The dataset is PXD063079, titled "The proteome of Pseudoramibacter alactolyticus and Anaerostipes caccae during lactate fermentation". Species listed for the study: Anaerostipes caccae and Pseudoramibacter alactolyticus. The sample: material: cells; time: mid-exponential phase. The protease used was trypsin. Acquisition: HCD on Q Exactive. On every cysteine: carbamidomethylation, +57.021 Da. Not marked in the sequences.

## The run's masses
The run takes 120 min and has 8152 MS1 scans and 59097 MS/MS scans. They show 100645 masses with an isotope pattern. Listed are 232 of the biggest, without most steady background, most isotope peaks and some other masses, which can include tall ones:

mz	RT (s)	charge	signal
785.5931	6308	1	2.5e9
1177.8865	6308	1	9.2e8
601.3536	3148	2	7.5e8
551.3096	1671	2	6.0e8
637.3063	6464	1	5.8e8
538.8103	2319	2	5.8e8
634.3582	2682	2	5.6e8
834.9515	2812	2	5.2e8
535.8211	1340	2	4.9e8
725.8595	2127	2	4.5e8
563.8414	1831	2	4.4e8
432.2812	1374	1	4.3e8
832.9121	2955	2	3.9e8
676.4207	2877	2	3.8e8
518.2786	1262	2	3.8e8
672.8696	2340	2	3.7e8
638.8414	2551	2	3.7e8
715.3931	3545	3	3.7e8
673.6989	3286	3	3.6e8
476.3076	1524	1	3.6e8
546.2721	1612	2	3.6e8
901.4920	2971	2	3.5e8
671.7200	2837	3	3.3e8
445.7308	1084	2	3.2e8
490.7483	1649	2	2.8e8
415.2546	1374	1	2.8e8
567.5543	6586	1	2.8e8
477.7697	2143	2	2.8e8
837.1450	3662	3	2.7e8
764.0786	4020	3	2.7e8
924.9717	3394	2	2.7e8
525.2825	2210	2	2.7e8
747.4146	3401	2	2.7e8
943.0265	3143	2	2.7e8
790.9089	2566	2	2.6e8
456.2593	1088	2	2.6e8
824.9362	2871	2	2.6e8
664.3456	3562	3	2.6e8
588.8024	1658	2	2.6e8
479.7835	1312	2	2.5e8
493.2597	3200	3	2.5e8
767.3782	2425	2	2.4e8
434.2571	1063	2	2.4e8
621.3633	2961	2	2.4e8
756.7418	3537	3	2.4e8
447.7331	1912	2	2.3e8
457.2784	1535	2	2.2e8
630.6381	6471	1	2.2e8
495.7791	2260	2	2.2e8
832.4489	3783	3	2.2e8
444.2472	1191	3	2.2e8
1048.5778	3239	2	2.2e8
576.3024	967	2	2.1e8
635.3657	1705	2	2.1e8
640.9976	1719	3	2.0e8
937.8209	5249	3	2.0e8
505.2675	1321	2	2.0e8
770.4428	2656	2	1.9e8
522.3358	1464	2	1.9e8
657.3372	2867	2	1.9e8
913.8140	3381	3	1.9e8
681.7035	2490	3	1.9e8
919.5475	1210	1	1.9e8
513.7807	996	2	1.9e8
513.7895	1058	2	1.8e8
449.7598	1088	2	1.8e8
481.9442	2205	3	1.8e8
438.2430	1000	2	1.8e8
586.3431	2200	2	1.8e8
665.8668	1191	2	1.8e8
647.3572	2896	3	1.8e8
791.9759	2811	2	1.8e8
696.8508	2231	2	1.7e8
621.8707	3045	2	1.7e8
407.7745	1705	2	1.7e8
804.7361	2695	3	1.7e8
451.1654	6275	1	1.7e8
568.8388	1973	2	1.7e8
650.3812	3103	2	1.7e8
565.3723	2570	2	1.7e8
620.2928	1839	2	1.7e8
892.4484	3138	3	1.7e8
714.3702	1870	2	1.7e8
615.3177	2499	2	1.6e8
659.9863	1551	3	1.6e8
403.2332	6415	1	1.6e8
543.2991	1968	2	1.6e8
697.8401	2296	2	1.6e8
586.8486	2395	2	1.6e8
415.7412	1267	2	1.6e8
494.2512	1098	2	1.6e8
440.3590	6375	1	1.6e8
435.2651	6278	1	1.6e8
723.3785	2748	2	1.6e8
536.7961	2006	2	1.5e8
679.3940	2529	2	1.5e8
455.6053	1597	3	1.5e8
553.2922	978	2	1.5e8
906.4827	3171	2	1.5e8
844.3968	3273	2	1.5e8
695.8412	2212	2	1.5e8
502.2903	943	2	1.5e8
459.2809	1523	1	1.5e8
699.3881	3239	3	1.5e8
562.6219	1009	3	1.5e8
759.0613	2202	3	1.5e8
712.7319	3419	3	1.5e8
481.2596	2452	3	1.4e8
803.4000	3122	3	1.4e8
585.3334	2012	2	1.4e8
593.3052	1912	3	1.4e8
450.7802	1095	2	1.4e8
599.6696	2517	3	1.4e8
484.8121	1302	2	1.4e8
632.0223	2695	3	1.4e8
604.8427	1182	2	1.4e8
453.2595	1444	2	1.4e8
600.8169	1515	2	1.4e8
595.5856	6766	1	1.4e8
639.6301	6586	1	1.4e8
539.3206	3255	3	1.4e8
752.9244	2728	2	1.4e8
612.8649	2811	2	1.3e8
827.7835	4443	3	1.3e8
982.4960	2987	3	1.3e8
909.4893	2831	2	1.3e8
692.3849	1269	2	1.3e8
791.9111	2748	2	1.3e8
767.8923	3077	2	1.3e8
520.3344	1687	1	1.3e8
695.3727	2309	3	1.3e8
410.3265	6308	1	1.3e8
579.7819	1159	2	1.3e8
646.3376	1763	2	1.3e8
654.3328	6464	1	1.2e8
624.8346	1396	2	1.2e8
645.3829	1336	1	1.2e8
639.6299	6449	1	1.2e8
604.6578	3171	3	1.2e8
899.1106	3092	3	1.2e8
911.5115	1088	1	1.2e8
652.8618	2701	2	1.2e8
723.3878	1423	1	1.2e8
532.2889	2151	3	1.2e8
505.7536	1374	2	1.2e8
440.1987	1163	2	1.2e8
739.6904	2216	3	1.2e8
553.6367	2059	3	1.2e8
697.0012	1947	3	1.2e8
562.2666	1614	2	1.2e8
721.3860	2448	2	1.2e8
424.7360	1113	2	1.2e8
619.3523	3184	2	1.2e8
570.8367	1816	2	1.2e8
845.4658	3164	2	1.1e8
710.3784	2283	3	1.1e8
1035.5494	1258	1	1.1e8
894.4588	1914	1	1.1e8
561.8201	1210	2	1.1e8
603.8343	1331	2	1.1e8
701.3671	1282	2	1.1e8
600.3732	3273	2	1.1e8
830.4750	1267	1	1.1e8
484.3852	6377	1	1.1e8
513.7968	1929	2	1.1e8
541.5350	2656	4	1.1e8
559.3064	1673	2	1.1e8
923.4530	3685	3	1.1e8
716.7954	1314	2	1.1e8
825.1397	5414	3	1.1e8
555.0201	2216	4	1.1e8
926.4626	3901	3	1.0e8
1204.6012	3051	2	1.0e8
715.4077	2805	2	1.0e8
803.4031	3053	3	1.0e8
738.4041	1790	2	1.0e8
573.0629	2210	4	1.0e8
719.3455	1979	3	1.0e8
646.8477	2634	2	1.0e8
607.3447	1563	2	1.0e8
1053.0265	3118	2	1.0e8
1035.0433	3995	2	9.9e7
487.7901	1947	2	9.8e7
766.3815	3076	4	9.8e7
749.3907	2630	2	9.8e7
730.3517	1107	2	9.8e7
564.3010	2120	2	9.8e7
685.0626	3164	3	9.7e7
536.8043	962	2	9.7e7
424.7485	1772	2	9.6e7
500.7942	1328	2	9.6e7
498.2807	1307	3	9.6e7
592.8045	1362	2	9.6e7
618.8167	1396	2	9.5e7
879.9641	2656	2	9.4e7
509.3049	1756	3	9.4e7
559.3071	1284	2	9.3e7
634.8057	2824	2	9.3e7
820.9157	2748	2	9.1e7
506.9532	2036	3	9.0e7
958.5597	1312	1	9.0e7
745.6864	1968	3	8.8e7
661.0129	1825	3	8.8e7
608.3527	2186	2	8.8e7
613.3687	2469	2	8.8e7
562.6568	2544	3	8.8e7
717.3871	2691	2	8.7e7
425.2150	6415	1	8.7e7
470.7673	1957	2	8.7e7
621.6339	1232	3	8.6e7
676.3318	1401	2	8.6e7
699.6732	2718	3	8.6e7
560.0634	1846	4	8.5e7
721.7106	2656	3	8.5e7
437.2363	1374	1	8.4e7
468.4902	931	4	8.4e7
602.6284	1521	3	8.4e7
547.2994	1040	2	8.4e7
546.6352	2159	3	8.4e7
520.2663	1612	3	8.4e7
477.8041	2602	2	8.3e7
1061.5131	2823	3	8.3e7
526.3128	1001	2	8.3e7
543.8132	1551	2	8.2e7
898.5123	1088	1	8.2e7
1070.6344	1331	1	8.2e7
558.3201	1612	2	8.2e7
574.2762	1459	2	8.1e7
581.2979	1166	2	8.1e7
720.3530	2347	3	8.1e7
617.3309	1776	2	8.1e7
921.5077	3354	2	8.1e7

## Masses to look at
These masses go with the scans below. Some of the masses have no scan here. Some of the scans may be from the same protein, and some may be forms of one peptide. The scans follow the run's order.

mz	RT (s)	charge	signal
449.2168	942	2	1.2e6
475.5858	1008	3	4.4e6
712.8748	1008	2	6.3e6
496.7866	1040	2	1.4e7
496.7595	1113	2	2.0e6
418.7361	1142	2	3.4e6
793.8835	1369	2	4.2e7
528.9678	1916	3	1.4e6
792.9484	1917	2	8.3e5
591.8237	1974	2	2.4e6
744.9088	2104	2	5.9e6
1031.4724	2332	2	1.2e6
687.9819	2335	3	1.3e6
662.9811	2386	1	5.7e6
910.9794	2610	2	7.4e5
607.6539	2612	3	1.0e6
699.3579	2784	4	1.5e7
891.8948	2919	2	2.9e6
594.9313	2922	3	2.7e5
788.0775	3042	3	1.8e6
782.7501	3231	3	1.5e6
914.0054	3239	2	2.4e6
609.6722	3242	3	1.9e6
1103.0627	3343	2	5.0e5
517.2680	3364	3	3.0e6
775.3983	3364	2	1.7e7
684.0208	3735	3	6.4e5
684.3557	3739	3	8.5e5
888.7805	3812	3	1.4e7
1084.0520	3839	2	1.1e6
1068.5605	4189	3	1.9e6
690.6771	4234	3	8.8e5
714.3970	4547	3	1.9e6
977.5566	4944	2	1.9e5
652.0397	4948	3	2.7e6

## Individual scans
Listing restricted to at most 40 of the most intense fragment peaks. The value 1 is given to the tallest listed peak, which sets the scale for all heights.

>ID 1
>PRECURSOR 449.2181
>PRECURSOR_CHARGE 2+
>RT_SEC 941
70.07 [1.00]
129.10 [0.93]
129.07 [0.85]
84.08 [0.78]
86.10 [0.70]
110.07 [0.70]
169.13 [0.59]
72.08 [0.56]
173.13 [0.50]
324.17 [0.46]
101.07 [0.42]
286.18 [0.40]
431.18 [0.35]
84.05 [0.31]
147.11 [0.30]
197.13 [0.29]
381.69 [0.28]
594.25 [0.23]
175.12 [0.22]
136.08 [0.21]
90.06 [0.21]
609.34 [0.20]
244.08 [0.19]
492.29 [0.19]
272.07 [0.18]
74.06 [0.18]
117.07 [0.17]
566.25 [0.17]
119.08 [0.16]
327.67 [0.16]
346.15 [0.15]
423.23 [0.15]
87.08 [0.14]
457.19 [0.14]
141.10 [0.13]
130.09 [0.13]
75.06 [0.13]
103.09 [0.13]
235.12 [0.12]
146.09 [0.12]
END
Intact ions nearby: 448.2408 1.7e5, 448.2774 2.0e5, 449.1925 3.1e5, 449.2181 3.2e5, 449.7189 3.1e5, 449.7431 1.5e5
ID: QCSVHPVA - 95%
Peaks accounted for:
90.06	y(1)
286.18	y(3)
423.23	y(4)
609.34	y(6)
272.07	b(2)-NH3
457.19	b(4)-H2O
594.25	b(5)-H2O
346.15	b(6)-H2O²⁺
101.07	a(1)
324.17	SVH internal
70.07	P immonium
72.08	V immonium
84.05	Q-NH3 immonium
110.07	H immonium

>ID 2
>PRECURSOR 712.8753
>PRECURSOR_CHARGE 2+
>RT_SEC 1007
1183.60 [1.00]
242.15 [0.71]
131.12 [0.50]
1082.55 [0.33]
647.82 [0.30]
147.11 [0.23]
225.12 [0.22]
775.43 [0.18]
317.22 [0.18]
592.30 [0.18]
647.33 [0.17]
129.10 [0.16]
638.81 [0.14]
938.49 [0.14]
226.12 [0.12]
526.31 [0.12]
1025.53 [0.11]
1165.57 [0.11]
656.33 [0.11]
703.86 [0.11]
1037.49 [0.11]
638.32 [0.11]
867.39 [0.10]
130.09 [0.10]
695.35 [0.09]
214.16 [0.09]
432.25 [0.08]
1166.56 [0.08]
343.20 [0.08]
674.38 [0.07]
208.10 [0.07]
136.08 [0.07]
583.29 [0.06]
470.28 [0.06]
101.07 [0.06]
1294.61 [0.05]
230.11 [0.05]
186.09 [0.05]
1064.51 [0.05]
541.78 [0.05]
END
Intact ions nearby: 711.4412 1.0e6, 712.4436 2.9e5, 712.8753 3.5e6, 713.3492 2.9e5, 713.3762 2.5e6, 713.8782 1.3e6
ID: IQTGSYTNKDGIK - 99%
Peaks accounted for:
147.11	y(1)
317.22	y(3)
432.25	y(4)
674.38	y(6)
775.43	y(7)
938.49	y(8)
1025.53	y(9)
1082.55	y(10)
541.78	y(10)²⁺
1183.60	y(11)
592.30	y(11)²⁺
656.33	y(12)²⁺
242.15	b(2)
343.20	b(3)
129.10	y(1)-H2O
130.09	y(1)-NH3
1166.56	y(11)-NH3
583.29	y(11)-H2O²⁺
647.33	y(12)-H2O²⁺
647.82	y(12)-NH3²⁺
225.12	b(2)-NH3
214.16	a(2)
703.86	prec-H2O²⁺
230.11	QT internal
101.07	Q immonium
136.08	Y immonium

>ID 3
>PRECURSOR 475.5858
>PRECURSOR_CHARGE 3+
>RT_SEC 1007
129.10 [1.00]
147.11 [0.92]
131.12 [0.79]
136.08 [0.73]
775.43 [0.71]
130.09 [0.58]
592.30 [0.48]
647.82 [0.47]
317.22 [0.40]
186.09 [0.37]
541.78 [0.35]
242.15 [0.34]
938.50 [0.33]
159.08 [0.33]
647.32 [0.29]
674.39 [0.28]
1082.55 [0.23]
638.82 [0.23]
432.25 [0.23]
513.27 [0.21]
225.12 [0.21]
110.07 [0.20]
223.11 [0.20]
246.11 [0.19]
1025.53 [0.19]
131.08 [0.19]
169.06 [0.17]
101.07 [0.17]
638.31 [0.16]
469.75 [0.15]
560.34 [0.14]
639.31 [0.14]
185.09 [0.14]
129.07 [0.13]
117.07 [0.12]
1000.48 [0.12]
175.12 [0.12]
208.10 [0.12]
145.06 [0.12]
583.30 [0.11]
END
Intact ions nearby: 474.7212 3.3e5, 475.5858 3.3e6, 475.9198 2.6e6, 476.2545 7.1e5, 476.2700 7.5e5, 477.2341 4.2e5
Same neutral mass as scan 2, at another charge and at about the same time. Shared peaks include that scan's y(3), y(6), y(7), y(8), y(9), y(10), y(10)²⁺ and y(11)²⁺.
ID: IQTGSYTNKDGIK - 99%
Peaks accounted for:
147.11	y(1)
317.22	y(3)
560.34	y(5)
674.39	y(6)
775.43	y(7)
938.50	y(8)
469.75	y(8)²⁺
1025.53	y(9)
513.27	y(9)²⁺
1082.55	y(10)
541.78	y(10)²⁺
592.30	y(11)²⁺
242.15	b(2)
129.10	y(1)-H2O
130.09	y(1)-NH3
583.30	y(11)-H2O²⁺
647.32	y(12)-H2O²⁺
647.82	y(12)-NH3²⁺
225.12	b(2)-NH3
117.07	GS-CO internal
131.08	TG-CO internal
145.06	GS internal
159.08	TG internal
246.11	TGS internal
101.07	Q immonium
136.08	Y immonium

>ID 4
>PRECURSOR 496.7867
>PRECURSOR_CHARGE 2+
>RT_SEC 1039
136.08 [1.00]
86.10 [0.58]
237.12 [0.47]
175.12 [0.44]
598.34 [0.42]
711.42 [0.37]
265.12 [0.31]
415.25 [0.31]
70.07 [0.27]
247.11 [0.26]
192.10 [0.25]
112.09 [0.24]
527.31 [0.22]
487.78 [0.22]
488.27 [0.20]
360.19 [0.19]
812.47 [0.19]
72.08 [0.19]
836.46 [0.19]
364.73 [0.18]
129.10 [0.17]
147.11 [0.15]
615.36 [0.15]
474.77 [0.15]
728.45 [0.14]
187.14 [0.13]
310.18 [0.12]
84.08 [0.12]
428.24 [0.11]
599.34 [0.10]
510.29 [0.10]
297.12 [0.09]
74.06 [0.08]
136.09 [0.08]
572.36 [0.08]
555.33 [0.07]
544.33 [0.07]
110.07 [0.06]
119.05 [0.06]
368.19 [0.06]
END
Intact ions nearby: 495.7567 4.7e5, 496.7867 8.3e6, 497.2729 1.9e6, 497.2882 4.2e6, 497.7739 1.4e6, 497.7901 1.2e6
ID: YTLAVNRR - 99%
Peaks accounted for:
175.12	y(1)
544.33	y(4)
615.36	y(5)
728.45	y(6)
364.73	y(6)²⁺
415.25	y(7)²⁺
265.12	b(2)
428.24	y(3)-NH3
527.31	y(4)-NH3
598.34	y(5)-NH3
711.42	y(6)-NH3
812.47	y(7)-NH3
247.11	b(2)-H2O
360.19	b(3)-H2O
237.12	a(2)
487.78	prec-H2O²⁺
488.27	prec-NH3²⁺
72.08	V immonium
74.06	T immonium
86.10	L/I immonium
112.09	R-NH3 immonium
136.08	Y immonium

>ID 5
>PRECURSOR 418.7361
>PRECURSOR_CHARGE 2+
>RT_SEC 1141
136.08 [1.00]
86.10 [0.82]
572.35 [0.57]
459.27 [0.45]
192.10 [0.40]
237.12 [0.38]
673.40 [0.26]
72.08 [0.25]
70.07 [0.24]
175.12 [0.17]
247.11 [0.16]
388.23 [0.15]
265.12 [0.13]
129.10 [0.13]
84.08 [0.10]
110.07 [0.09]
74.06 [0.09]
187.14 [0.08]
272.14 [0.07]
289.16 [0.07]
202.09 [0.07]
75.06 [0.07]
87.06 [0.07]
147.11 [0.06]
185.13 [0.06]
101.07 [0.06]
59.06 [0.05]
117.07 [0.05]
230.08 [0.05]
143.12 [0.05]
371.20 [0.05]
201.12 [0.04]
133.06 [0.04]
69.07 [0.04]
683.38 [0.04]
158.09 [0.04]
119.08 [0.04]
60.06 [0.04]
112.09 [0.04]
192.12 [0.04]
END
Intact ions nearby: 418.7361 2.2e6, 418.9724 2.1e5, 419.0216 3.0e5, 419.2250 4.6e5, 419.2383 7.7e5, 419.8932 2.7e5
Against scan 4, this peptide measures about 156.10 Da lighter. The peaks in common include scan 4's b(2) and y(1). Shifted by that mass: scan 4's y(4) to 388.23 (y(3) here), y(5) to 459.27 (y(4) here), y(6) to 572.35 (y(5) here).
ID: YTLAVNR - 99%
Peaks accounted for:
175.12	y(1)
289.16	y(2)
388.23	y(3)
459.27	y(4)
572.35	y(5)
673.40	y(6)
265.12	b(2)
158.09	y(1)-NH3
272.14	y(2)-NH3
371.20	y(3)-NH3
247.11	b(2)-H2O
237.12	a(2)
185.13	LA internal
72.08	V immonium
74.06	T immonium
86.10	L/I immonium
87.06	N immonium
112.09	R-NH3 immonium
136.08	Y immonium

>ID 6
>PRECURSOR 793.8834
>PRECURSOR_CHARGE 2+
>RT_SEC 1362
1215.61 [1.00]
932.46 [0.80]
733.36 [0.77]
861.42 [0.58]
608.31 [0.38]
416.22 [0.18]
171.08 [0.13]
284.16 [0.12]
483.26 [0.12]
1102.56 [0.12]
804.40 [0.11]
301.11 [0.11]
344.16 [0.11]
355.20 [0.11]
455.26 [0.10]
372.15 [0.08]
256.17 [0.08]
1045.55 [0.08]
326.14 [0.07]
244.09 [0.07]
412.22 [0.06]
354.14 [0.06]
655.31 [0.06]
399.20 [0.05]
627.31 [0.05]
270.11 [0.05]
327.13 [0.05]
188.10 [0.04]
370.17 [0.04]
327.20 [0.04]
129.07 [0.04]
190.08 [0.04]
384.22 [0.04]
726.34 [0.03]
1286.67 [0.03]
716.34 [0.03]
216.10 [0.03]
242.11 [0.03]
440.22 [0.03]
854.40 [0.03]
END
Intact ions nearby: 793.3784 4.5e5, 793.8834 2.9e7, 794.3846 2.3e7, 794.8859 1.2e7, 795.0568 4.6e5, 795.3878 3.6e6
ID: [Gln->pyro-Glu]-QTAEEIADCLGIQR - 60%
Peaks accounted for:
861.42	y(7)
932.46	y(8)
1045.55	y(9)
726.34	b(7)

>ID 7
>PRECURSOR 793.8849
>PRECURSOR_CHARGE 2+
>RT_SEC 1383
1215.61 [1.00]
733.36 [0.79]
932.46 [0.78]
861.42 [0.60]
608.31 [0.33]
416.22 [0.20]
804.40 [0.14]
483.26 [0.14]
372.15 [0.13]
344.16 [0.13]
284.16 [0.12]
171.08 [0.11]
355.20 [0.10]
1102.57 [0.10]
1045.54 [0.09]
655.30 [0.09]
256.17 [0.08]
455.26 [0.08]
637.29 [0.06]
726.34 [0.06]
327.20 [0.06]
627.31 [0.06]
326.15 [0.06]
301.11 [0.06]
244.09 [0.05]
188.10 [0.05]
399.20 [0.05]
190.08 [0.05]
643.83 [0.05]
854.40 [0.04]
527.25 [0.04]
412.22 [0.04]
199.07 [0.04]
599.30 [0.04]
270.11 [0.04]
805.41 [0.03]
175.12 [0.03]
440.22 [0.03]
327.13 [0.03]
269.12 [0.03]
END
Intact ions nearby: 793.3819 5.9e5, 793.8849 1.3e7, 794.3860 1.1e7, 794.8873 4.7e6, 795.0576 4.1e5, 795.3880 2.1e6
ID: [Gln->pyro-Glu]-QTAEEIADCLGIQR - 80%
Peaks accounted for:
175.12	y(1)
861.42	y(7)
932.46	y(8)
1045.54	y(9)
726.34	b(7)

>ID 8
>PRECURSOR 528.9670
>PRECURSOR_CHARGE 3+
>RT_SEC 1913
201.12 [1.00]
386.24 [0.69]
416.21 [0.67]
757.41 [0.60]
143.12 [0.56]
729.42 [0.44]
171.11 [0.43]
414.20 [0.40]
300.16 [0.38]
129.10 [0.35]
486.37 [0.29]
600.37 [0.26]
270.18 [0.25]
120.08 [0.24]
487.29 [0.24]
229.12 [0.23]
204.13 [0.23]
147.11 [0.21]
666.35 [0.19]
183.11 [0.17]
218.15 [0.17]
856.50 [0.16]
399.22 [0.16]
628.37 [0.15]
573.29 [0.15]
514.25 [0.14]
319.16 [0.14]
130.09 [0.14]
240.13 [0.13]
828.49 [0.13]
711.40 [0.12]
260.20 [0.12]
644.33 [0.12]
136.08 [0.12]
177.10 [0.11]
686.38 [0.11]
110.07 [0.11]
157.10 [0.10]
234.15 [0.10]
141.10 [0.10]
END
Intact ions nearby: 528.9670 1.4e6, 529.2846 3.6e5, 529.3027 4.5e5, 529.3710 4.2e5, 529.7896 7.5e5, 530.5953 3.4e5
ID: LSDKELAVELTPAAK - 99%
Peaks accounted for:
147.11	y(1)
218.15	y(2)
386.24	y(4)
487.29	y(5)
600.37	y(6)
729.42	y(7)
828.49	y(8)
201.12	b(2)
573.29	b(5)
686.38	b(6)
757.41	b(7)
129.10	y(1)-H2O
130.09	y(1)-NH3
711.40	y(7)-H2O
183.11	b(2)-H2O
143.12	AV-CO internal
171.11	AV internal
229.12	VE internal
240.13	PAA internal
300.16	AVE internal

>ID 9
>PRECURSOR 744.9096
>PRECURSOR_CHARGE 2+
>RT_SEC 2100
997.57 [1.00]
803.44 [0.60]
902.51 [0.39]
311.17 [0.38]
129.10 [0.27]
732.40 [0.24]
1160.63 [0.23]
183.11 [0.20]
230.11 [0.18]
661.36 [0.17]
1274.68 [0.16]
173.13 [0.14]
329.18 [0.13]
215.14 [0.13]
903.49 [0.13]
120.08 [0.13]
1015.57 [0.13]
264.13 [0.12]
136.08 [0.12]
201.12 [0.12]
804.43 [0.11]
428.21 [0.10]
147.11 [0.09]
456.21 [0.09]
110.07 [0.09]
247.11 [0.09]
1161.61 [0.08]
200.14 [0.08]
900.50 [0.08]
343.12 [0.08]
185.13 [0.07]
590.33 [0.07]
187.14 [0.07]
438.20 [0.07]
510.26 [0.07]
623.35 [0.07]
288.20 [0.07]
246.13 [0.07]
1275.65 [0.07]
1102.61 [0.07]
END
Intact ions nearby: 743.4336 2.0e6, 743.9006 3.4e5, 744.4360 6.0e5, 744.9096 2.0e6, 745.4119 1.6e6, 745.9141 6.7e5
ID: ITDGSLVAAATLSNR - 99%
Peaks accounted for:
590.33	y(5)
661.36	y(6)
732.40	y(7)
803.44	y(8)
902.51	y(9)
1102.61	y(11)
1274.68	y(13)
215.14	b(2)
997.57	y(10)-H2O
456.21	b(5)-H2O
187.14	a(2)
173.13	SL-CO internal
183.11	SL-H2O internal
201.12	SL internal

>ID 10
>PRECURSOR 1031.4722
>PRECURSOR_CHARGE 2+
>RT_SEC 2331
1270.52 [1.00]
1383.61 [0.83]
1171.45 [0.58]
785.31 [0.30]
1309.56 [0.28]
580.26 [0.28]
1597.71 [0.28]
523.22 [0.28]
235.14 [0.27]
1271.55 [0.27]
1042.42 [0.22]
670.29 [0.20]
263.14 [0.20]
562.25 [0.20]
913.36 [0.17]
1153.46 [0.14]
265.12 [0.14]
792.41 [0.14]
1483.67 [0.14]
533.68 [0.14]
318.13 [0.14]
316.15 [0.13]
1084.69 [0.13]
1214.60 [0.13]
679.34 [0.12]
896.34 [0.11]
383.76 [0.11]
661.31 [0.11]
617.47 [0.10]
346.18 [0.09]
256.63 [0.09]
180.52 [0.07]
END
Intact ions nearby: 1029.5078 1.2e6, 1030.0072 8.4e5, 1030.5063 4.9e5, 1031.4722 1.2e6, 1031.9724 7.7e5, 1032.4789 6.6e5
ID: VYTTDVIVEEQDFCESK - 99%
Peaks accounted for:
523.22	y(4)
670.29	y(5)
785.31	y(6)
913.36	y(7)
1042.42	y(8)
1171.45	y(9)
1270.52	y(10)
1383.61	y(11)
1597.71	y(13)
263.14	b(2)
580.26	b(5)
679.34	b(6)
792.41	b(7)
896.34	y(7)-NH3
1153.46	y(9)-H2O
346.18	b(3)-H2O
562.25	b(5)-H2O
661.31	b(6)-H2O
235.14	a(2)
265.12	YT internal
316.15	TDV internal
318.13	TTD internal

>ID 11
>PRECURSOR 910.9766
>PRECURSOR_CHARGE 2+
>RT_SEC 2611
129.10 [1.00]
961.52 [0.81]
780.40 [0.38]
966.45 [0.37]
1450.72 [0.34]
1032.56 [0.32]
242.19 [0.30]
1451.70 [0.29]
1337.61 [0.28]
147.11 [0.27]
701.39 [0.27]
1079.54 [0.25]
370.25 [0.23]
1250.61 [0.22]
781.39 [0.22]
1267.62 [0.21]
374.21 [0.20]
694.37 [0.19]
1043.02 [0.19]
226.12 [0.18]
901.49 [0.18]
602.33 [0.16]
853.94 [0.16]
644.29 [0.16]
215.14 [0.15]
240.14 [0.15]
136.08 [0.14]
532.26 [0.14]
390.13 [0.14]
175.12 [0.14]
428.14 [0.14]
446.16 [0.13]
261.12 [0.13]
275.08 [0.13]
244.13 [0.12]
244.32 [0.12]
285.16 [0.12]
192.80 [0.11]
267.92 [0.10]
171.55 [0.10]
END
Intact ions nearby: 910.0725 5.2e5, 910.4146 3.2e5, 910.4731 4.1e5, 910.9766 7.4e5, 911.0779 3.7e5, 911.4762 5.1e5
ID: LKQLEEIADSFQGVDK as its M+1 isotope - 99%
Peaks accounted for:
147.11	y(1)
780.40	y(7)
966.45	y(9)
1079.54	y(10)
1337.61	y(12)
1450.72	y(13)
853.94	y(15)²⁺
242.19	b(2)
370.25	b(3)
129.10	y(1)-H2O
244.13	y(2)-H2O
285.16	QGV internal

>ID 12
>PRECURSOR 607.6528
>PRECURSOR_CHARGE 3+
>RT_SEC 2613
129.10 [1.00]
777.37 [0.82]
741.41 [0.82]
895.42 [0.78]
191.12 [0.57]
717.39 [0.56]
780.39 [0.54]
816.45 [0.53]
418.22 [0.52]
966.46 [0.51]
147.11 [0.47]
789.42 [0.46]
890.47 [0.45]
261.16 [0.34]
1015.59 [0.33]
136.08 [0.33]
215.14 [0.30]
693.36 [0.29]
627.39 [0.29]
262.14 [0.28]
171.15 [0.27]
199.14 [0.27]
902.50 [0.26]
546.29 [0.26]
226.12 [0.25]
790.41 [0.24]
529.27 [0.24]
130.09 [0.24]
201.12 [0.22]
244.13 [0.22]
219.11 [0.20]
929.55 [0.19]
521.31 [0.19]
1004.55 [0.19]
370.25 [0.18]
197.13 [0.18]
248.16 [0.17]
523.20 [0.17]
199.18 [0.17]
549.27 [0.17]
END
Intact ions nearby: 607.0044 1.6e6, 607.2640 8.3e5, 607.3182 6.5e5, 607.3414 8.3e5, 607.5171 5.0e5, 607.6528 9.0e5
ID: LKQLEEIADSFQGVDK as its M+1 isotope - 99%
Peaks accounted for:
147.11	y(1)
262.14	y(2)
418.22	y(4)
546.29	y(5)
693.36	y(6)
780.39	y(7)
895.42	y(8)
966.46	y(9)
370.25	b(3)
741.41	b(6)
129.10	y(1)-H2O
130.09	y(1)-NH3
244.13	y(2)-H2O
529.27	y(5)-NH3

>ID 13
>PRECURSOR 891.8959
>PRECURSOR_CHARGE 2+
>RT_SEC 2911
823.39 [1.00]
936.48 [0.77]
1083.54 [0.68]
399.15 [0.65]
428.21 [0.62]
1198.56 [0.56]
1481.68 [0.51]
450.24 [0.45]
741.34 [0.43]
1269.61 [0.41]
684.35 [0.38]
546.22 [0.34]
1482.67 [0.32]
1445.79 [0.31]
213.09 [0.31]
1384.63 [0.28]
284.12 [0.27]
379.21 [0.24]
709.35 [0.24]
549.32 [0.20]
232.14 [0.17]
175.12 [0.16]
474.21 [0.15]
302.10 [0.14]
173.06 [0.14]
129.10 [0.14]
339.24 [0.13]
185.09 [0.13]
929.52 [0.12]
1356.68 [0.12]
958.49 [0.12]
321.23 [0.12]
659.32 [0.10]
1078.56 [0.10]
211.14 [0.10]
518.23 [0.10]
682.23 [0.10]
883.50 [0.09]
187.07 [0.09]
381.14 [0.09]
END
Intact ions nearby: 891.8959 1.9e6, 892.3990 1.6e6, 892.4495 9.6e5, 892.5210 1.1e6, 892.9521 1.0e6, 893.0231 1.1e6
ID: DGEPDADFINCVAFGR - 99%
Peaks accounted for:
175.12	y(1)
232.14	y(2)
379.21	y(3)
450.24	y(4)
549.32	y(5)
709.35	y(6)
823.39	y(7)
936.48	y(8)
1083.54	y(9)
1198.56	y(10)
1269.61	y(11)
1384.63	y(12)
1481.68	y(13)
741.34	y(13)²⁺
173.06	b(2)
302.10	b(3)
399.15	b(4)
381.14	b(4)-H2O
682.23	b(7)-H2O
185.09	PD-CO internal
187.07	GE internal
213.09	PD internal
284.12	GEP internal
546.22	PDADF internal

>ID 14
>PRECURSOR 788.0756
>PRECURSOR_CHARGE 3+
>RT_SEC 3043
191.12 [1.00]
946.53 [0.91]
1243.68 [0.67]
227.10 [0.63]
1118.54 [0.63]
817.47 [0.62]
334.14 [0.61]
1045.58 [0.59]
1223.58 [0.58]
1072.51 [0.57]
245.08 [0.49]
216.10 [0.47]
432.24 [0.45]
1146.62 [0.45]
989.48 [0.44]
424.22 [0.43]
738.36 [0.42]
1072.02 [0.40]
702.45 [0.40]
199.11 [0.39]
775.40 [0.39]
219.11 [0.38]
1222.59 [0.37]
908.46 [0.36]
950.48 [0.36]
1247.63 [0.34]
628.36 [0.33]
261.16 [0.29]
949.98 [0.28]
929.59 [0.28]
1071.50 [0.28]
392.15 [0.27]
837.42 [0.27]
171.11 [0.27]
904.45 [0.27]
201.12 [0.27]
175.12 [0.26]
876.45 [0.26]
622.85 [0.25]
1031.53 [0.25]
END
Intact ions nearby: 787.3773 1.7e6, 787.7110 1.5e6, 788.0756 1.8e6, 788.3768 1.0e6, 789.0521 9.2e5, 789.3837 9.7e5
ID: RFQPVM[Oxidation]VDEPTVEDTISILR as its M+1 isotope - 99%
Peaks accounted for:
175.12	y(1)
702.45	y(6)
817.47	y(7)
946.53	y(8)
1045.58	y(9)
1146.62	y(10)
1243.68	y(11)
432.24	b(3)
628.36	b(5)
775.40	b(6)
989.48	b(8)
1118.54	b(9)
908.46	y(16)-NH3²⁺

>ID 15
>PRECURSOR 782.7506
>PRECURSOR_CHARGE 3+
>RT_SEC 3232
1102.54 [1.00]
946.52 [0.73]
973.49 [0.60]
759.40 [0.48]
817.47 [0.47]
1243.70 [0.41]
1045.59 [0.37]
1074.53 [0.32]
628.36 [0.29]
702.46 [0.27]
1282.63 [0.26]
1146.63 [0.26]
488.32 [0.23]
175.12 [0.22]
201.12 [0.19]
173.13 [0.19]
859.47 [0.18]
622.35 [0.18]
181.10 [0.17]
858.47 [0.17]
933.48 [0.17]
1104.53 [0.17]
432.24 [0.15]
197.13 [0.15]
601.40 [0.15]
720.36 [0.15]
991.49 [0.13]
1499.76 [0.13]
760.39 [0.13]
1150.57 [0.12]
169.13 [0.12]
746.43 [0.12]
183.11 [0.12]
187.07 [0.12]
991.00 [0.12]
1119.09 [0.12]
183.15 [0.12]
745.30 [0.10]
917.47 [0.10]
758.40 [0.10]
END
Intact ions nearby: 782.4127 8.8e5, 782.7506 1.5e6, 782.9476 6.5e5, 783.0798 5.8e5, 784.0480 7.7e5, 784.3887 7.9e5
ID: RFQPVMVDEPTVEDTISILR as its M+1 isotope - 99%
Peaks accounted for:
175.12	y(1)
488.32	y(4)
601.40	y(5)
702.46	y(6)
817.47	y(7)
946.52	y(8)
1045.59	y(9)
1146.63	y(10)
1243.70	y(11)
622.35	y(11)²⁺
432.24	b(3)
628.36	b(5)
759.40	b(6)
858.47	b(7)
973.49	b(8)
1102.54	b(9)
1282.63	b(11)-H2O
169.13	PV-CO internal
173.13	TV-CO internal
183.11	TV-H2O internal
197.13	PV internal
201.12	TV internal
859.47	b(7) iso1

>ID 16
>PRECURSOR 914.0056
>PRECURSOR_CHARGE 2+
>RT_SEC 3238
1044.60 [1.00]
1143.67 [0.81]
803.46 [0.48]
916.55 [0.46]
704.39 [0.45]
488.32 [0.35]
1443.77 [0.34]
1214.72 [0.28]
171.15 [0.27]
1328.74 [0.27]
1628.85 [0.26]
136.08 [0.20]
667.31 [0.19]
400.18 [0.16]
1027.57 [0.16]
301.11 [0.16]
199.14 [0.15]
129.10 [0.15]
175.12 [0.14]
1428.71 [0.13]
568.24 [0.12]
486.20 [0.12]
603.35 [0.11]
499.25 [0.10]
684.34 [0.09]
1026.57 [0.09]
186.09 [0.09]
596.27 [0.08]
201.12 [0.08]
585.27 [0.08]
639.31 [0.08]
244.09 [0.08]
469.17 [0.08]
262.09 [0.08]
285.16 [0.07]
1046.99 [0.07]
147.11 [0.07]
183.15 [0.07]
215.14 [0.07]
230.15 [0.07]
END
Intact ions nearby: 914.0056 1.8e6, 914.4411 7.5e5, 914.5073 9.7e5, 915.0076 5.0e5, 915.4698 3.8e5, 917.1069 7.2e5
ID: VVGQDNAVQLVTDSIIR - 99%
Peaks accounted for:
175.12	y(1)
488.32	y(4)
603.35	y(5)
704.39	y(6)
803.46	y(7)
916.55	y(8)
1044.60	y(9)
1143.67	y(10)
1214.72	y(11)
1328.74	y(12)
1443.77	y(13)
1628.85	y(15)
199.14	b(2)
499.25	b(5)
684.34	b(7)
1027.57	y(9)-NH3
596.27	b(6)-NH3
667.31	b(7)-NH3
171.15	a(2)
186.09	GQ internal
201.12	VT internal
244.09	QD internal
285.16	VGQ internal
301.11	GQD internal
400.18	VGQD internal

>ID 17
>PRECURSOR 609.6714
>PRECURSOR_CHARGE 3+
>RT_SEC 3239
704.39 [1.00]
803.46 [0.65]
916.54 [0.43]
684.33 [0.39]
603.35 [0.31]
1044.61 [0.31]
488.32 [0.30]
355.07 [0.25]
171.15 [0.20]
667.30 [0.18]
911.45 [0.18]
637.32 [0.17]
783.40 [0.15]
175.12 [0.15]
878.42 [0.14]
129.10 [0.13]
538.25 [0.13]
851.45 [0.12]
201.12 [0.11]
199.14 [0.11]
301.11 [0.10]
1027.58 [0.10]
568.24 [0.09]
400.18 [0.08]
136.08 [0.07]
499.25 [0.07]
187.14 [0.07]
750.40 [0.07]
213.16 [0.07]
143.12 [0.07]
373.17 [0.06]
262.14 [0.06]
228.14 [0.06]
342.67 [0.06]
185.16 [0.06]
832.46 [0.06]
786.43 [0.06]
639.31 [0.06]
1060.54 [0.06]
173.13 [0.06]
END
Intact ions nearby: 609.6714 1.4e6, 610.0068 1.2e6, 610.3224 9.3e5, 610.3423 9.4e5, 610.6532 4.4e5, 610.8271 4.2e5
The same neutral mass as scan 16, at another charge and at about the same time. Recurring here: scan 16's b(7), y(1), y(4), y(5), y(6), y(7), y(8) and y(9).
ID: VVGQDNAVQLVTDSIIR - 99%
Peaks accounted for:
175.12	y(1)
488.32	y(4)
603.35	y(5)
704.39	y(6)
803.46	y(7)
916.54	y(8)
1044.61	y(9)
786.43	y(14)²⁺
199.14	b(2)
499.25	b(5)
684.33	b(7)
783.40	b(8)
911.45	b(9)
1027.58	y(9)-NH3
667.30	b(7)-NH3
171.15	a(2)
173.13	VT-CO internal
185.16	LV-CO internal
201.12	VT internal
213.16	LV internal
228.14	VQ internal
301.11	GQD internal
400.18	VGQD internal
Likely co-fragmented peptide: AVTKFESDVTIVFEDK (3+, m/z 609.99): y(2) 262.14, y(4) 538.25, y(5) 637.32, y(6) 750.40, y(7) 851.45, b(8) 878.42

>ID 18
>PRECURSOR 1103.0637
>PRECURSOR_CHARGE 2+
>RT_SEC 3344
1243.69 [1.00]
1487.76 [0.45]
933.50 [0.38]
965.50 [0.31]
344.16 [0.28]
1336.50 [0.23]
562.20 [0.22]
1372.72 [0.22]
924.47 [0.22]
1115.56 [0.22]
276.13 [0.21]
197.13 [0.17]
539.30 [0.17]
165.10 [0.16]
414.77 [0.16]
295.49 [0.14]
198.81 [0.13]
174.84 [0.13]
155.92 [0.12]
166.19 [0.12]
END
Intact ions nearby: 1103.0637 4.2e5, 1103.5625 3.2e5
ID: FQPVM[Oxidation]VDEPTVEDTISILR - 60%
Peaks accounted for:
1243.69	y(11)
1372.72	y(12)
1487.76	y(13)
965.50	y(17)²⁺
276.13	b(2)
933.50	y(17)-CH4SO²⁺
197.13	PV internal
344.16	PVM[Oxidation] internal

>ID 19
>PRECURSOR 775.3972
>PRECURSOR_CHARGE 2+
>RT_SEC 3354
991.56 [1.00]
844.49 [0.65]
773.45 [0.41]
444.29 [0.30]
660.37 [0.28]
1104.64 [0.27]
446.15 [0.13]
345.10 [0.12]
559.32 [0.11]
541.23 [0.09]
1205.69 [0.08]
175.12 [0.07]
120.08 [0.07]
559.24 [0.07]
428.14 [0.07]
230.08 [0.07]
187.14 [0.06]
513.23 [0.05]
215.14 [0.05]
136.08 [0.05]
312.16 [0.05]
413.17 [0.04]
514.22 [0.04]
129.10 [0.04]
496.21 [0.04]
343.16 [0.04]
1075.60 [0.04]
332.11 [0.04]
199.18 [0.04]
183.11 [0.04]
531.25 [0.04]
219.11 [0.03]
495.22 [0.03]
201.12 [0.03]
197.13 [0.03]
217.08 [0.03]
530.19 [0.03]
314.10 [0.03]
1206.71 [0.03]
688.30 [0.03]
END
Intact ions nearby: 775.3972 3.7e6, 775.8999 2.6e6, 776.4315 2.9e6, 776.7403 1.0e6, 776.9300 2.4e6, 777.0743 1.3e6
ID: GGDDTLFALTDGIVR - 99%
Peaks accounted for:
175.12	y(1)
444.29	y(4)
559.32	y(5)
660.37	y(6)
773.45	y(7)
844.49	y(8)
991.56	y(9)
1104.64	y(10)
1205.69	y(11)
230.08	b(3)
345.10	b(4)
446.15	b(5)
559.24	b(6)
428.14	b(5)-H2O
541.23	b(6)-H2O
688.30	b(7)-H2O
531.25	a(6)
187.14	TL-CO internal
197.13	TL-H2O internal
215.14	TL internal
217.08	DT internal
219.11	FA internal
332.11	DDT internal
120.08	F immonium

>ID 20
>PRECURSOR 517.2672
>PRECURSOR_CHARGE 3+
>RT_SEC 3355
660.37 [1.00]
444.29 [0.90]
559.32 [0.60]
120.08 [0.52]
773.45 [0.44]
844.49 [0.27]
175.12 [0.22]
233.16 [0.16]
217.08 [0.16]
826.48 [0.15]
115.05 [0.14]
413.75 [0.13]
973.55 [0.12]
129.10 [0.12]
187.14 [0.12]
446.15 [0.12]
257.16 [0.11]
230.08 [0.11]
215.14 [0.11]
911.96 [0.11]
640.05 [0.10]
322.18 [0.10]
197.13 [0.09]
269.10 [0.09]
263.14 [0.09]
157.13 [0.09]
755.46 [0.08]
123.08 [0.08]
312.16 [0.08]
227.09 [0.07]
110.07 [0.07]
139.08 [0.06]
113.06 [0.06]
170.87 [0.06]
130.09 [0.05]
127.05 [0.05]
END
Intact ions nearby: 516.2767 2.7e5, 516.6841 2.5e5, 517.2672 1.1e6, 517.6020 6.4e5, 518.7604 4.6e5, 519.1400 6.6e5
The same neutral mass as scan 19, at another charge and at about the same time. Shared peaks include scan 19's b(3), b(5), y(1), y(4), y(5), y(6), y(7) and y(8).
ID: GGDDTLFALTDGIVR - 99%
Peaks accounted for:
175.12	y(1)
444.29	y(4)
559.32	y(5)
660.37	y(6)
773.45	y(7)
844.49	y(8)
115.05	b(2)
230.08	b(3)
446.15	b(5)
257.16	y(2)-NH3
826.48	y(8)-H2O
413.75	y(8)-H2O²⁺
973.55	y(9)-H2O
187.14	TL-CO internal
197.13	TL-H2O internal
215.14	TL internal
217.08	DT internal
120.08	F immonium

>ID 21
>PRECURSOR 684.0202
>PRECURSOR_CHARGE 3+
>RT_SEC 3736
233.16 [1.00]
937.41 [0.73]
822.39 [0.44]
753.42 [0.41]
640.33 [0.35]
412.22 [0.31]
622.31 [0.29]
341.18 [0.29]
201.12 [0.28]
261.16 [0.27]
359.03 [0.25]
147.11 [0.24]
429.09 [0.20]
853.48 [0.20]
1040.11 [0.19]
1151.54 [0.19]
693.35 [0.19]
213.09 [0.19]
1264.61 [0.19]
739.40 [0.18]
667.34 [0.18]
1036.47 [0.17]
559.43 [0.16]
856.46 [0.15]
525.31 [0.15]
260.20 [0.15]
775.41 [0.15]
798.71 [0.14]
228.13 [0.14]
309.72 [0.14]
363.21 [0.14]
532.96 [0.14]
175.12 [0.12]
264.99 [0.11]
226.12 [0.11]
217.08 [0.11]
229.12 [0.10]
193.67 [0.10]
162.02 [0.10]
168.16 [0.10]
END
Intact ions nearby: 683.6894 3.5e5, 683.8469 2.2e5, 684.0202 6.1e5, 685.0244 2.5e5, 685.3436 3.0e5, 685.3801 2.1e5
ID: FLPDKAIDLVDEACAMIK as its M+1 isotope - 99%
Peaks accounted for:
147.11	y(1)
260.20	y(2)
622.31	y(5)
693.35	y(6)
822.39	y(7)
937.41	y(8)
1036.47	y(9)
1264.61	y(11)
261.16	b(2)
233.16	a(2)
201.12	ID-CO internal
213.09	PD internal
229.12	ID internal
341.18	PDK internal
412.22	PDKA internal
525.31	PDKAI internal
640.33	PDKAID internal

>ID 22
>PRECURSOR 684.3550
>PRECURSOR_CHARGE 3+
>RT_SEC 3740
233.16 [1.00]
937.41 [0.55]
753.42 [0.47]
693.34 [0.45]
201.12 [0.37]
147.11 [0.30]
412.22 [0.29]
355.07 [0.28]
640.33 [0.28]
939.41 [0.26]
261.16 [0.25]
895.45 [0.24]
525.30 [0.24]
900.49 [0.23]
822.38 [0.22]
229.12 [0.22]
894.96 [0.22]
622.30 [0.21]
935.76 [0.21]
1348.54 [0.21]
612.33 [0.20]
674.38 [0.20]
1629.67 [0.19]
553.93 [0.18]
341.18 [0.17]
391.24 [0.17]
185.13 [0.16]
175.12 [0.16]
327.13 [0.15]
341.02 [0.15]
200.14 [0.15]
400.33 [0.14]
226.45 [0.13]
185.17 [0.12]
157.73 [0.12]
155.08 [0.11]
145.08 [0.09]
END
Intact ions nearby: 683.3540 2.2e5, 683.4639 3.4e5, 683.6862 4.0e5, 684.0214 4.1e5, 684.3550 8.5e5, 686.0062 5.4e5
ID: FLPDKAIDLVDEACAMIK as its M+2 isotope - 90%
Peaks accounted for:
147.11	y(1)
391.24	y(3)
622.30	y(5)
693.34	y(6)
822.38	y(7)
937.41	y(8)
894.96	y(16)²⁺
261.16	b(2)
900.49	b(8)
233.16	a(2)
341.18	PDK internal
412.22	PDKA internal
525.30	PDKAI internal
640.33	PDKAID internal

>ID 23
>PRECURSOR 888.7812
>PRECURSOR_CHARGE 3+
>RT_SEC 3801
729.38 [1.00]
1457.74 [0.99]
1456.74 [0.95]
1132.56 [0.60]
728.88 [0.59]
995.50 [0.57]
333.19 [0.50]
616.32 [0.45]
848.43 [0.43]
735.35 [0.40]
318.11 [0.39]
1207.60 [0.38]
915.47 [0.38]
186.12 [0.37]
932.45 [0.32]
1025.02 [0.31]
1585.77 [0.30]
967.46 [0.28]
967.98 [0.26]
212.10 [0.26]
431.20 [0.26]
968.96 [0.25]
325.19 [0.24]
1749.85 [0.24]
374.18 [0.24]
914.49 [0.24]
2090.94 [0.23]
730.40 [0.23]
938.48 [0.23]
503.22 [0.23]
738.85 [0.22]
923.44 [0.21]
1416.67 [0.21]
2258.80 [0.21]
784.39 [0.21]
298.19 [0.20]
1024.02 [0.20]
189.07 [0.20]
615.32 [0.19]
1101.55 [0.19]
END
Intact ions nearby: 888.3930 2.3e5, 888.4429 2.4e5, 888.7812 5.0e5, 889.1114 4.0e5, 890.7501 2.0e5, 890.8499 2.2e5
ID: unknown

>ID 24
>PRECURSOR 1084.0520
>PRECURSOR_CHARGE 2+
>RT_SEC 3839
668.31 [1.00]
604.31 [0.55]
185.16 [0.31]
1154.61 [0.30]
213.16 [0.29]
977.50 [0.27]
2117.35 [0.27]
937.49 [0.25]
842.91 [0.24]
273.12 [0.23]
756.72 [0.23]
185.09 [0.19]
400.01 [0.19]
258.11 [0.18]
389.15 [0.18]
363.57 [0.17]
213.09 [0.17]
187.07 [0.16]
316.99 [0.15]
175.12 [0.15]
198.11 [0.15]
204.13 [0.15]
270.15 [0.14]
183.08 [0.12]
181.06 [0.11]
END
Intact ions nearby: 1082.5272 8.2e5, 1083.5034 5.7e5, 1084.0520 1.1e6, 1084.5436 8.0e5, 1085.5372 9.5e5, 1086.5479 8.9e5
ID: not identified

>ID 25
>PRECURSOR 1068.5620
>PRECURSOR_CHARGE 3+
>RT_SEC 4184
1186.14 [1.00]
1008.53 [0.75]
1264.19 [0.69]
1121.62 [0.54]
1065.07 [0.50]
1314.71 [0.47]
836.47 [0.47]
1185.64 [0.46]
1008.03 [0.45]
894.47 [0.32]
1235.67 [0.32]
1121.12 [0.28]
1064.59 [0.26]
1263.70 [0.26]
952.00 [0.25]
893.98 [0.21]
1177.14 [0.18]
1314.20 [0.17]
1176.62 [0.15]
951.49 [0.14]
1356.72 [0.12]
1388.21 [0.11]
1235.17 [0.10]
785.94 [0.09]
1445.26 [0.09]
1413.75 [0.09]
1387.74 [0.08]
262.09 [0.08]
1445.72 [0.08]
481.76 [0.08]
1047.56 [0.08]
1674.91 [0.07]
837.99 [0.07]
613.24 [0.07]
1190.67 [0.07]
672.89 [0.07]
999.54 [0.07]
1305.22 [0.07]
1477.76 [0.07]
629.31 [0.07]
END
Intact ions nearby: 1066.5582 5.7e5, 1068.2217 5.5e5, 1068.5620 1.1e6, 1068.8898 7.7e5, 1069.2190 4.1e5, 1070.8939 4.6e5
ID: ALENM[Oxidation]TGVELIIDDTPEAVVLSSFNPVRR as its M+2 isotope - 95%
Peaks accounted for:
481.76	y(8)²⁺
672.89	y(12)²⁺
785.94	y(14)²⁺
836.47	y(15)²⁺
893.98	y(16)²⁺
951.49	y(17)²⁺
1008.03	y(18)²⁺
1064.59	y(19)²⁺
1121.12	y(20)²⁺
1185.64	y(21)²⁺
1235.17	y(22)²⁺
1263.70	y(23)²⁺
1314.20	y(24)²⁺
1387.74	y(25)²⁺
1176.62	y(21)-H2O²⁺
1177.14	y(21)-NH3²⁺
1305.22	y(24)-H2O²⁺
894.47	y(16)²⁺ iso1
952.00	y(17)²⁺ iso1
1008.53	y(18)²⁺ iso1
1121.62	y(20)²⁺ iso1
1186.14	y(21)²⁺ iso1
1235.67	y(22)²⁺ iso1
1264.19	y(23)²⁺ iso1
1314.71	y(24)²⁺ iso1

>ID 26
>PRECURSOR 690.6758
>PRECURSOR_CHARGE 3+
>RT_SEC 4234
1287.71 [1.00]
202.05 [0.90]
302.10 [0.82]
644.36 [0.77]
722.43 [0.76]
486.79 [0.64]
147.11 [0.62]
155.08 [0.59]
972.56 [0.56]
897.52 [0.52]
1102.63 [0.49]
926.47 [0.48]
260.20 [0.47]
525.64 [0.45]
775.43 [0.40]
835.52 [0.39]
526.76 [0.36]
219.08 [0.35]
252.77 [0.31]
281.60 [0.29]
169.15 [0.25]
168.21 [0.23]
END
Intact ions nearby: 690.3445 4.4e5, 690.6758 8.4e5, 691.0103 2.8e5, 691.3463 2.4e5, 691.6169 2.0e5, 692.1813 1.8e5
ID: AM[Oxidation]GDEYVSVEHLFLAMIK as its M+1 isotope - 90%
Peaks accounted for:
147.11	y(1)
260.20	y(2)
722.43	y(6)
972.56	y(8)
486.79	y(8)²⁺
1287.71	y(11)
644.36	y(11)²⁺
775.43	y(13)²⁺
219.08	b(2)
155.08	b(2)-CH4SO
302.10	GDE internal

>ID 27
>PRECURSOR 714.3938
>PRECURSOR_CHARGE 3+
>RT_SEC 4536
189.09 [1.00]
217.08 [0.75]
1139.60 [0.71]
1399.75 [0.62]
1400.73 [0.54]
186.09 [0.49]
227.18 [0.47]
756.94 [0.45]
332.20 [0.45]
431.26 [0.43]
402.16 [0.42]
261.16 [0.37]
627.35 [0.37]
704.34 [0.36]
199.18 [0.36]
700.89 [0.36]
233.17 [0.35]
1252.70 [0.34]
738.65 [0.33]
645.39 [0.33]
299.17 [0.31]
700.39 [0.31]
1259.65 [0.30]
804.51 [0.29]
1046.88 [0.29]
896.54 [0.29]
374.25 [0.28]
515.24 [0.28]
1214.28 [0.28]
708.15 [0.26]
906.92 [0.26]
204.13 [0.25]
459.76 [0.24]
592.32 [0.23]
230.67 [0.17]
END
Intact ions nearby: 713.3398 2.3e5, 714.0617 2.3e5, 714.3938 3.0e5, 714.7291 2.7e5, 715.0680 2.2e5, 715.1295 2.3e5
ID: SEGQIILFIDELHTIVGAGK as its M+1 isotope - 99%
Peaks accounted for:
204.13	y(2)
332.20	y(4)
431.26	y(5)
645.39	y(7)
1139.60	y(11)
1252.70	y(12)
1399.75	y(13)
700.39	y(13)²⁺
756.94	y(14)²⁺
217.08	b(2)
402.16	b(4)
515.24	b(5)
189.09	a(2)
186.09	GQ internal
199.18	II-CO internal
227.18	II internal
233.17	LF-CO internal
261.16	LF internal
299.17	GQI internal
374.25	ILF internal
700.89	y(13)²⁺ iso1

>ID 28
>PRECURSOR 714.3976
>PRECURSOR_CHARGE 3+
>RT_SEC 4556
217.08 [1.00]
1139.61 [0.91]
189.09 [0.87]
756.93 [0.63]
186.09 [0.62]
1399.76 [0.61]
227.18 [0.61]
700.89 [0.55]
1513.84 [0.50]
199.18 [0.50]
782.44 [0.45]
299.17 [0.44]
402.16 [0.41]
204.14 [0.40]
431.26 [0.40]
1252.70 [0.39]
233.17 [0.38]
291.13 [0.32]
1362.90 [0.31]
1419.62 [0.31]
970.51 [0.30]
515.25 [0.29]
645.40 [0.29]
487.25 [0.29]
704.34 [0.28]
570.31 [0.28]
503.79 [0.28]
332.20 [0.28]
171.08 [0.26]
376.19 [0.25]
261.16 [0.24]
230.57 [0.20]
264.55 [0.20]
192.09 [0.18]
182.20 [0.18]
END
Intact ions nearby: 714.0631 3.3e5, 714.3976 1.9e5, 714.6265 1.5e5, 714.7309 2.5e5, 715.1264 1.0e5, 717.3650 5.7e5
ID: SEGQIILFIDELHTIVGAGK as its M+1 isotope - 99%
Peaks accounted for:
204.14	y(2)
332.20	y(4)
431.26	y(5)
645.40	y(7)
782.44	y(8)
1139.61	y(11)
570.31	y(11)²⁺
1252.70	y(12)
1399.76	y(13)
756.93	y(14)²⁺
217.08	b(2)
402.16	b(4)
515.25	b(5)
503.79	y(10)-H2O²⁺
189.09	a(2)
487.25	a(5)
186.09	GQ internal
199.18	II-CO internal
227.18	II internal
299.17	GQI internal
376.19	FID internal

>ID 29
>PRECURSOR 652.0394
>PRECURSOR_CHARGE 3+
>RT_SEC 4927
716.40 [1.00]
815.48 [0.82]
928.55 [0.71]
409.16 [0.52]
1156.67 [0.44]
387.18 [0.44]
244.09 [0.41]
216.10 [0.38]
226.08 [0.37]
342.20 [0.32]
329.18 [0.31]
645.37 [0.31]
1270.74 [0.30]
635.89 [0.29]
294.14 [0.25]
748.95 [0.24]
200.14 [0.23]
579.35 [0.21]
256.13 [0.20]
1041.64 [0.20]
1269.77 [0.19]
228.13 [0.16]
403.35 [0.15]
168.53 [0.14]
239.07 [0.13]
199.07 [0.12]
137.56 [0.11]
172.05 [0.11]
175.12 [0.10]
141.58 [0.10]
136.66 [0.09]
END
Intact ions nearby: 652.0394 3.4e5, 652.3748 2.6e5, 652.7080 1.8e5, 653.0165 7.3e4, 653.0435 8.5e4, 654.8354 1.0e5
ID: ENITNIIDLLVADLNKR - 99%
Peaks accounted for:
175.12	y(1)
645.37	y(5)
716.40	y(6)
815.48	y(7)
928.55	y(8)
1041.64	y(9)
1156.67	y(10)
1269.77	y(11)
748.95	y(13)²⁺
244.09	b(2)
226.08	b(2)-H2O
216.10	a(2)
329.18	a(3)
200.14	NI-CO internal
228.13	NI internal
342.20	IID internal

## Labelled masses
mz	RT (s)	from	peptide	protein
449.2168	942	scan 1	QCSVHPVA	rpmA
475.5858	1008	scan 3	IQTGSYTNKDGIK	Single-stranded DNA-binding protein (B0MFR0)
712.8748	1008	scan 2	IQTGSYTNKDGIK	Single-stranded DNA-binding protein (B0MFR0)
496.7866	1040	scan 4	YTLAVNRR	Single-stranded DNA-binding protein (B0MFR0)
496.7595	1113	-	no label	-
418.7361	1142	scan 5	YTLAVNR	Single-stranded DNA-binding protein (B0MFR0)
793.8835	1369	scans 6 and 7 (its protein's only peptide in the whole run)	[Gln->pyro-Glu]-QTAEEIADCLGIQR (uncertain)	Sigma-54 interaction domain protein (B0MF89), if the peptide is right (rests on one peptide)
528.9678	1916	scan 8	LSDKELAVELTPAAK	clpB
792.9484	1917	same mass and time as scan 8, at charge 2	LSDKELAVELTPAAK	clpB
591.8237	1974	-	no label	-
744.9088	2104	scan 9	ITDGSLVAAATLSNR	clpB
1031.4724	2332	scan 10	VYTTDVIVEEQDFCESK	Single-stranded DNA-binding protein (B0MFR0)
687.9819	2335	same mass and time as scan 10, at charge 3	VYTTDVIVEEQDFCESK	Single-stranded DNA-binding protein (B0MFR0)
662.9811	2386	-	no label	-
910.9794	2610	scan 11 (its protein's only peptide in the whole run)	LKQLEEIADSFQGVDK as its M+1 isotope	rny (rests on one peptide)
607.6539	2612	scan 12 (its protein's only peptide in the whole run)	LKQLEEIADSFQGVDK as its M+1 isotope	rny (rests on one peptide)
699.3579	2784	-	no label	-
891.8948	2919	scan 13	DGEPDADFINCVAFGR	Single-stranded DNA-binding protein (B0MFR0)
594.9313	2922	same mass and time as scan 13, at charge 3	DGEPDADFINCVAFGR	Single-stranded DNA-binding protein (B0MFR0)
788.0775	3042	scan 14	RFQPVM[Oxidation]VDEPTVEDTISILR as its M+1 isotope	clpB
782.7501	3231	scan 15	RFQPVMVDEPTVEDTISILR as its M+1 isotope	clpB
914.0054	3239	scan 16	VVGQDNAVQLVTDSIIR	clpB
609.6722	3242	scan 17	VVGQDNAVQLVTDSIIR	clpB
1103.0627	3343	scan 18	FQPVM[Oxidation]VDEPTVEDTISILR (uncertain)	clpB, if the peptide is right
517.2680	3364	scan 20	GGDDTLFALTDGIVR	rpmA
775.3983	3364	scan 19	GGDDTLFALTDGIVR	rpmA
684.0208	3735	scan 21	FLPDKAIDLVDEACAMIK as its M+1 isotope	clpB
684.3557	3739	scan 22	FLPDKAIDLVDEACAMIK as its M+2 isotope	clpB
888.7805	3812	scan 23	no label	-
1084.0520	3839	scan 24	no label	-
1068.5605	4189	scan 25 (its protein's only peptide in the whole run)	ALENM[Oxidation]TGVELIIDDTPEAVVLSSFNPVRR as its M+2 isotope	rny (rests on one peptide)
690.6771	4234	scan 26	AM[Oxidation]GDEYVSVEHLFLAMIK as its M+1 isotope	clpB
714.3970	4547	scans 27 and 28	SEGQIILFIDELHTIVGAGK as its M+1 isotope	clpB
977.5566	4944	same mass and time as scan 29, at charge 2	ENITNIIDLLVADLNKR	clpB
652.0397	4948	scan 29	ENITNIIDLLVADLNKR	clpB

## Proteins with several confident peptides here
- Scans 1, 19 and 20: 2 peptides of Large ribosomal subunit protein bL27 (rpmA, B0MCC6, Anaerostipes caccae). These scans cover residues 62-76 and 86-93 of its 93 residues.
- Scans 2, 3, 4, 5, 10 and 13: 5 peptides of Single-stranded DNA-binding protein (ANACAC_02159, B0MFR0, Anaerostipes caccae). These scans cover residues 30-37, 41-56 and 77-106 of its 150 residues.
- Scans 8, 9, 14, 15, 16, 17, 21, 22, 26, 27, 28 and 29: 8 peptides of Chaperone protein ClpB (clpB, B0MBB1, Anaerostipes caccae). These scans cover residues 129-146, 299-318, 362-381, 395-409, 415-432, 601-617 and 802-833 of its 891 residues. Scan 18 may belong here too.
- Scans 11, 12 and 25: 2 peptides of Ribonuclease Y (rny, B0MC01, Anaerostipes caccae). These scans cover residues 230-258 and 440-455 of its 515 residues.